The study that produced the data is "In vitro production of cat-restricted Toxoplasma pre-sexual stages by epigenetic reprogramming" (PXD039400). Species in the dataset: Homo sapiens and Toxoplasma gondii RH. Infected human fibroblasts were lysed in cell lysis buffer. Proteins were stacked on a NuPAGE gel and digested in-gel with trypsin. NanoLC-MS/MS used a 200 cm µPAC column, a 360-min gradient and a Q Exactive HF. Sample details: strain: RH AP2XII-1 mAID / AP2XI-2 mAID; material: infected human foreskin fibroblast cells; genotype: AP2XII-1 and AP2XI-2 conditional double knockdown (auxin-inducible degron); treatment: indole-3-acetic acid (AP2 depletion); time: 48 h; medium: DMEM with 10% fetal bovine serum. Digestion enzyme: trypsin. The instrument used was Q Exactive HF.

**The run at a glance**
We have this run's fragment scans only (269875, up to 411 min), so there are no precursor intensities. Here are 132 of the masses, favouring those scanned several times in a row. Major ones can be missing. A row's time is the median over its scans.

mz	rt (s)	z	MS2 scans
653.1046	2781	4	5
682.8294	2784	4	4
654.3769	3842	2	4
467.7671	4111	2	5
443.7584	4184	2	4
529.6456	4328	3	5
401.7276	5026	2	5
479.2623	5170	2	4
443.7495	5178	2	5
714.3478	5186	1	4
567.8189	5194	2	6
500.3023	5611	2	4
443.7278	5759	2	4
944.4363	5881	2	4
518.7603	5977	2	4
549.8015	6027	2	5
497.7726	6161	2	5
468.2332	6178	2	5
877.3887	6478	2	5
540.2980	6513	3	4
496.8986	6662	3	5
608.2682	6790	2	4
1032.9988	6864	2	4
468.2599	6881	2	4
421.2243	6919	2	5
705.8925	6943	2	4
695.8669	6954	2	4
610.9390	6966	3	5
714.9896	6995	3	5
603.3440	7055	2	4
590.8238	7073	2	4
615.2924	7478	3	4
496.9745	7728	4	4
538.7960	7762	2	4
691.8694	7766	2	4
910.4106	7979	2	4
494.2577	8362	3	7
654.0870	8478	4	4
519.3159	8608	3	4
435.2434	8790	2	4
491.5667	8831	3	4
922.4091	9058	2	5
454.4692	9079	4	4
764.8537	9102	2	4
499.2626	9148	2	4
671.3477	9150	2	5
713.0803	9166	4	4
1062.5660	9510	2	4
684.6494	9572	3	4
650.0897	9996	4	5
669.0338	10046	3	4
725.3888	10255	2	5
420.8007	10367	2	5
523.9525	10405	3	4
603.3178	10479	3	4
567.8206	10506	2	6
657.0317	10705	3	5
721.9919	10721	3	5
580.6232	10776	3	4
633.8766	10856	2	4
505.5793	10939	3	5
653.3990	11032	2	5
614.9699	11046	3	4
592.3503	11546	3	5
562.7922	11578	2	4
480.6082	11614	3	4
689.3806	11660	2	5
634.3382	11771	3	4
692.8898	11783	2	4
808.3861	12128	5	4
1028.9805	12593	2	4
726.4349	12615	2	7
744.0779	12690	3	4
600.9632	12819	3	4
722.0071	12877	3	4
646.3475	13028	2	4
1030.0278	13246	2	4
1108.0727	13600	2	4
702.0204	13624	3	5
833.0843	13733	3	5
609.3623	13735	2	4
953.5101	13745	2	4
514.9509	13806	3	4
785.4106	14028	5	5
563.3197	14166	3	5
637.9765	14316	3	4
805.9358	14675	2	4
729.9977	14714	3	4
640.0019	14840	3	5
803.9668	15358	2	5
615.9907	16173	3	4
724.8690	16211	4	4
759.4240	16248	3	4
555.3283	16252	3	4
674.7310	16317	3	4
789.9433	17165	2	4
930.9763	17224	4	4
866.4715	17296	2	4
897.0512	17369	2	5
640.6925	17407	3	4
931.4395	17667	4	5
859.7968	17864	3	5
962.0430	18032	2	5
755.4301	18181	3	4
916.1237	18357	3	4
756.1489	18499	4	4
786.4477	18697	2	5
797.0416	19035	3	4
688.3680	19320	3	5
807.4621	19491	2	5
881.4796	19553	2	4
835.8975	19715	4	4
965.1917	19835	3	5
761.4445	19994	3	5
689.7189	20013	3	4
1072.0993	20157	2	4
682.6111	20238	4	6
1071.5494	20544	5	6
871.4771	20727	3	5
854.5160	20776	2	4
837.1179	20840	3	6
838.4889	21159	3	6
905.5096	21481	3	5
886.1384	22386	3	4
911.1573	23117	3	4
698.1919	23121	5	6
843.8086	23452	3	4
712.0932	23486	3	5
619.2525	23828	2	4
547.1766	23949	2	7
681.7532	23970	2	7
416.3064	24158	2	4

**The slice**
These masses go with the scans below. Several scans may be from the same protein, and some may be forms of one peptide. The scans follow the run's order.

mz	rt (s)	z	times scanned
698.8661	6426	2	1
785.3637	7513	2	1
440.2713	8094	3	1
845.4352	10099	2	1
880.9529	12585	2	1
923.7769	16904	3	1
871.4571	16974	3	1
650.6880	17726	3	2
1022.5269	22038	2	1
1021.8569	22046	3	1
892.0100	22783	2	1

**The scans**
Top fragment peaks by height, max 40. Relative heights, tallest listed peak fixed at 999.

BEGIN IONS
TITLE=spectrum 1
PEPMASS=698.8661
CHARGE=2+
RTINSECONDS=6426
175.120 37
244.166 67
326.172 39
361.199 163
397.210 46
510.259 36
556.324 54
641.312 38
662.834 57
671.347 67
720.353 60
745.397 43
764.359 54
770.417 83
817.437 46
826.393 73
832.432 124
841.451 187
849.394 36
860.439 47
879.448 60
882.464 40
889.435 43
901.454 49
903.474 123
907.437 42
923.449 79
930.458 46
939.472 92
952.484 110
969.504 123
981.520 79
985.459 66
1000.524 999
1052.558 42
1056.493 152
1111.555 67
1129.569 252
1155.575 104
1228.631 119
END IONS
Proposed peptides:
1) APVEPASAVVDWR | 99%
Annotation: y(1) 175.120, y(2) 361.199, y(6) 745.397, y(7) 832.432, y(8) 903.474, y(9) 1000.524, y(10) 1129.569, y(11) 1228.631, b(4) 397.210, y(10)-H2O 1111.555, internal PVE 326.172

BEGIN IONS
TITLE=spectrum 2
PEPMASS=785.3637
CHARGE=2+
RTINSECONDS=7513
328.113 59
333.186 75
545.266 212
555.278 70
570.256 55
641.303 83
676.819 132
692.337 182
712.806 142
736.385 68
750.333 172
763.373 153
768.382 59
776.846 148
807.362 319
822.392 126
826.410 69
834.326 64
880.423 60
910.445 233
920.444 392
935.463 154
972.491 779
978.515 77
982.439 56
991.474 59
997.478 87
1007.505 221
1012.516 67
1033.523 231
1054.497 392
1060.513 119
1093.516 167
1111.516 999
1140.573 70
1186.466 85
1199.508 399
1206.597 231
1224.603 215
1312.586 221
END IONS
Proposed peptides:
1) DTELGGSFAFPDSAR | 99%
Annotation: y(3) 333.186, y(5) 545.266, y(6) 692.337, y(7) 763.373, y(8) 910.445, y(9) 997.478, y(10) 1054.497, y(11) 1111.516, y(12) 1224.603, b(8) 807.362, y(11)-H2O 1093.516, y(12)-H2O 1206.597, b(3)-H2O 328.113, precursor-NH3^2 776.846

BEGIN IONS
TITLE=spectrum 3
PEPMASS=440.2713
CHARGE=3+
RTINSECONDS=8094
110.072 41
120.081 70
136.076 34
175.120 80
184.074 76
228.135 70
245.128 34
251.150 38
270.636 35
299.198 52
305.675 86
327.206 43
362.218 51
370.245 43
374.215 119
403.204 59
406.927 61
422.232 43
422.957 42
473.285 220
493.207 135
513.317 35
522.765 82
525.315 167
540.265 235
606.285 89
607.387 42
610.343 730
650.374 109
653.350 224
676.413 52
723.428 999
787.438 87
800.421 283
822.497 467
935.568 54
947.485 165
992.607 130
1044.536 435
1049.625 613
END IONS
Proposed peptides:
1) VGIGGLVLHVAQR | 99%
Annotation: y(1) 175.120, y(3) 374.215, y(4) 473.285, y(5) 610.343, y(5)^2 305.675, y(6) 723.428, y(6)^2 362.218, y(7) 822.497, y(9) 992.607, y(10) 1049.625, y(10)^2 525.315, b(4) 327.206, internal GIG 228.135, internal LH 251.150, imm. H 110.072

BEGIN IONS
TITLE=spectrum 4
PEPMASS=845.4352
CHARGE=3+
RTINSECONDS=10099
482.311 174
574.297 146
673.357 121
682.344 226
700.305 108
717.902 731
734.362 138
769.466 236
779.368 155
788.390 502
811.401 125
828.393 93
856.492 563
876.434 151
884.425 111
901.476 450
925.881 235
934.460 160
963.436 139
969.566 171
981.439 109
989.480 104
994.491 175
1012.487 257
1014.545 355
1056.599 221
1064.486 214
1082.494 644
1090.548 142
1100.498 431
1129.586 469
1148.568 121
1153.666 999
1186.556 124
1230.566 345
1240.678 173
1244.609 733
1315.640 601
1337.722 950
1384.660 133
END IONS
Proposed peptides:
1) TDAIPHGSFSSPPSPSLSSSLPLPR | 90%
Annotation: y(4) 482.311, y(7) 769.466, y(8) 856.492, y(9) 969.566, y(10) 1056.599, y(11) 1153.666, y(12) 1240.678, y(13) 1337.722, y(14)^2 717.902, b(8) 779.368, b(11) 1100.498, b(11)-H2O 1082.494
Likely co-fragmented peptide: SDATADDLIDVVEGNR/2 at m/z 845.40, with y(5) 574.297, y(7) 788.390, y(8) 901.476, y(10) 1129.586, y(11) 1244.609, y(12) 1315.640

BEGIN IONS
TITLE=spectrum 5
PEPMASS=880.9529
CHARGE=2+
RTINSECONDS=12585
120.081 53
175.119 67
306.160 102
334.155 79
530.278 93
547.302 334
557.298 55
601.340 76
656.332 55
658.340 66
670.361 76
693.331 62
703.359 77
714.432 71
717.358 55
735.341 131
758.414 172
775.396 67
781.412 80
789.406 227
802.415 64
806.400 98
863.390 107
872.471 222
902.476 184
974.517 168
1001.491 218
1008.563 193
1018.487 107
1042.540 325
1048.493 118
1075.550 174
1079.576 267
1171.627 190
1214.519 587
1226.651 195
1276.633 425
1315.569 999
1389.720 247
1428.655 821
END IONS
Proposed peptides:
1) SGNFQFAHLAQDVLGR with an M+1 precursor | 85%
Annotation: y(1) 175.119, y(7) 758.414, y(9) 1008.563, y(10) 1079.576, y(11) 1226.651, y(6)-NH3 670.361, imm. F 120.081

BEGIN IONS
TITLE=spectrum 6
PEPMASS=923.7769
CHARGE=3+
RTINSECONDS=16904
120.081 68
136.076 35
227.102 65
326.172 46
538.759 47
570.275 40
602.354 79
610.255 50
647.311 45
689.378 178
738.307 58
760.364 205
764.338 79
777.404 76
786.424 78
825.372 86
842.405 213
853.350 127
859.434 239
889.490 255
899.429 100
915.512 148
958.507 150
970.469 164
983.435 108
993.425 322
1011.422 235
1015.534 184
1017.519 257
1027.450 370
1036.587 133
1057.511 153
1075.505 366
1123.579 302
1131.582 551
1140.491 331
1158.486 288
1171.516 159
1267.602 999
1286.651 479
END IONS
Proposed peptides:
1) GHSEQAGADGTFPEVYSFSLSDLLNK | 90%
Annotation: y(5) 602.354, y(6) 689.378, y(8) 889.490, y(9) 1036.587, y(10) 1123.579, y(11) 1286.651, b(6) 610.255, b(8) 738.307, b(9) 853.350, b(11) 1011.422, b(12) 1158.486, b(12)-H2O 1140.491, internal PEV 326.172, imm. F 120.081, imm. Y 136.076

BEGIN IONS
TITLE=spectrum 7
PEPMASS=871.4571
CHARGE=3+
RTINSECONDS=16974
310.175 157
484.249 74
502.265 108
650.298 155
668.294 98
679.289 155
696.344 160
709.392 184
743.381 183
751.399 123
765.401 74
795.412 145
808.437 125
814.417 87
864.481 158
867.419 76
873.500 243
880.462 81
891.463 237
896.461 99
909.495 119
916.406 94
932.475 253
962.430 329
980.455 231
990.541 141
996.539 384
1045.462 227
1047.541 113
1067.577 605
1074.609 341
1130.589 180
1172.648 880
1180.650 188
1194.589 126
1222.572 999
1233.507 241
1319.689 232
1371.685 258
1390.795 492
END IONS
Proposed peptides:
1) AHTSPSSPAGSLEPLLASTVSQLAYK | 90%
Annotation: y(2) 310.175, y(6) 709.392, y(8) 909.495, y(9) 996.539, y(10) 1067.577, y(11) 1180.650, y(13) 1390.795, b(7) 668.294, b(11) 980.455, b(13) 1222.572, y(15)-NH3^2 808.437, y(17)-NH3^2 880.462, b(7)-H2O 650.298, b(11)-H2O 962.430

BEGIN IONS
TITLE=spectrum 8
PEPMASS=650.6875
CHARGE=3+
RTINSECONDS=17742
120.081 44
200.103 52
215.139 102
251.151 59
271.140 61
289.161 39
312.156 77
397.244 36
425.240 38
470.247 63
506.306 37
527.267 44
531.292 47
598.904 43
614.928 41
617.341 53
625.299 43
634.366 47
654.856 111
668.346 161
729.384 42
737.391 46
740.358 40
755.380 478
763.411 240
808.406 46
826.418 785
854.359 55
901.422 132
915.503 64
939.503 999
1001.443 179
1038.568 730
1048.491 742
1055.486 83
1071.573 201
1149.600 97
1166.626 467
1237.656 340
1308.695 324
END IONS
Proposed peptides:
1) ELSIAQAAQVLASHLENR | 99%
Annotation: y(2) 289.161, y(4) 531.292, y(5) 668.346, y(6) 755.380, y(7) 826.418, y(8) 939.503, y(8)^2 470.247, y(9) 1038.568, y(10) 1166.626, y(11) 1237.656, y(12) 1308.695, y(12)^2 654.856, y(7)-H2O 808.406, y(10)-NH3 1149.600, b(3)-H2O 312.156, b(4)-H2O 425.240, a(2) 215.139, internal AQ 200.103, internal HL 251.151, internal AQA 271.140

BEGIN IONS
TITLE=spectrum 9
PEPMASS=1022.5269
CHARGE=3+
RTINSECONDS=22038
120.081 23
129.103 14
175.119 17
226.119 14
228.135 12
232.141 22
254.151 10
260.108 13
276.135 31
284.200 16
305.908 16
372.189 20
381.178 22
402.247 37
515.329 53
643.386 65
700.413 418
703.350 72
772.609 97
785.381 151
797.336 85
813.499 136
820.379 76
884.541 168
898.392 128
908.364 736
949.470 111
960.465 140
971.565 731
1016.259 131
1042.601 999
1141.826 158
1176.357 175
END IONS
Proposed peptides:
1) GAFLENAVGDVSSSSTVSEAIASAIGQIGLGR with an M+2 precursor | 85%
Annotation: y(1) 175.119, y(2) 232.141, y(4) 402.247, y(5) 515.329, y(6) 643.386, y(7) 700.413, y(8) 813.499, y(9) 884.541, y(10) 971.565, y(11) 1042.601, b(3) 276.135, b(7) 703.350, b(8)-NH3 785.381, internal AVG 228.135, internal IGL 284.200, imm. F 120.081

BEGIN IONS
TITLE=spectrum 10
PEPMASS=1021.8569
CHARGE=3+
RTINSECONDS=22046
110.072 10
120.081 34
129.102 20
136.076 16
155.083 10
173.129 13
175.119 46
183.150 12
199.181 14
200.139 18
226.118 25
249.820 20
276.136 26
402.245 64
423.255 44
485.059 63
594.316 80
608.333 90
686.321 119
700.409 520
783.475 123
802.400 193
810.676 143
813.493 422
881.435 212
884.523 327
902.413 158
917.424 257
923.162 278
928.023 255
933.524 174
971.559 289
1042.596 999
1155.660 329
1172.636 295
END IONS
Proposed peptides:
1) GAFLENAVGDVSSSSTVSEAIASAIGQIGLGR | 90%
Annotation: y(1) 175.119, y(4) 402.245, y(7) 700.409, y(8) 813.493, y(9) 884.523, y(10) 971.559, y(11) 1042.596, b(3) 276.136, b(8) 802.400, b(7)-NH3 686.321, imm. F 120.081

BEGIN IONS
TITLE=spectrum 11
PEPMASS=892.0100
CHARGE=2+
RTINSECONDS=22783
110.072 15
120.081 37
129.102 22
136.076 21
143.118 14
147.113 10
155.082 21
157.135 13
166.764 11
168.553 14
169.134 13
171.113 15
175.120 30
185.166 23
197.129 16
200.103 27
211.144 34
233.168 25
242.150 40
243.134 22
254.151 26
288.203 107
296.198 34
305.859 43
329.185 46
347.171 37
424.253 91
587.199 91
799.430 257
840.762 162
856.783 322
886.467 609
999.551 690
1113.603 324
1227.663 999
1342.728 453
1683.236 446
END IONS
Proposed peptides:
1) GLASLLDLLSPLEGDLR with an M+1 precursor | 99%
Annotation: y(1) 175.120, y(2) 288.203, y(7) 799.430, y(8) 886.467, y(9) 999.551, y(11) 1227.663, b(2) 171.113, b(3) 242.150, b(4) 329.185, b(5)-H2O 424.253, a(2) 143.118, internal PL 211.144, internal LE 243.134

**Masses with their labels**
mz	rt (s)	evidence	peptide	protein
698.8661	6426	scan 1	APVEPASAVVDWR	Transmembrane protein (A0A7J6JWS7)
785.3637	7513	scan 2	DTELGGSFAFPDSAR	Transmembrane protein (A0A7J6JWS7)
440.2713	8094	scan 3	VGIGGLVLHVAQR	Transmembrane protein (A0A7J6JWS7)
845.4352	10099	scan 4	TDAIPHGSFSSPPSPSLSSSLPLPR	Transmembrane protein (A0A7J6JWS7)
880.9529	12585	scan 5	SGNFQFAHLAQDVLGR with an M+1 precursor	Transmembrane protein (A0A7J6JWS7)
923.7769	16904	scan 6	GHSEQAGADGTFPEVYSFSLSDLLNK	Transmembrane protein (A0A7J6JWS7)
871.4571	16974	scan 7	AHTSPSSPAGSLEPLLASTVSQLAYK	Transmembrane protein (A0A7J6JWS7)
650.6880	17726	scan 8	ELSIAQAAQVLASHLENR	Transmembrane protein (A0A7J6JWS7)
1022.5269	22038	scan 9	GAFLENAVGDVSSSSTVSEAIASAIGQIGLGR with an M+2 precursor	Transmembrane protein (A0A7J6JWS7)
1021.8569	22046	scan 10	GAFLENAVGDVSSSSTVSEAIASAIGQIGLGR	Transmembrane protein (A0A7J6JWS7)
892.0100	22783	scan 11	GLASLLDLLSPLEGDLR with an M+1 precursor	Transmembrane protein (A0A7J6JWS7)

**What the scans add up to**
- Scans 1, 2, 3, 4, 5, 6, 7, 8, 9, 10 and 11: 10 peptides of Transmembrane protein (TGRH88_050690, A0A7J6JWS7, Toxoplasma gondii). These scans cover residues 289-301, 329-360, 405-419, 571-595, 744-782, 1349-1365, 1406-1431, 1541-1558 and 1737-1752 of its 1817 residues.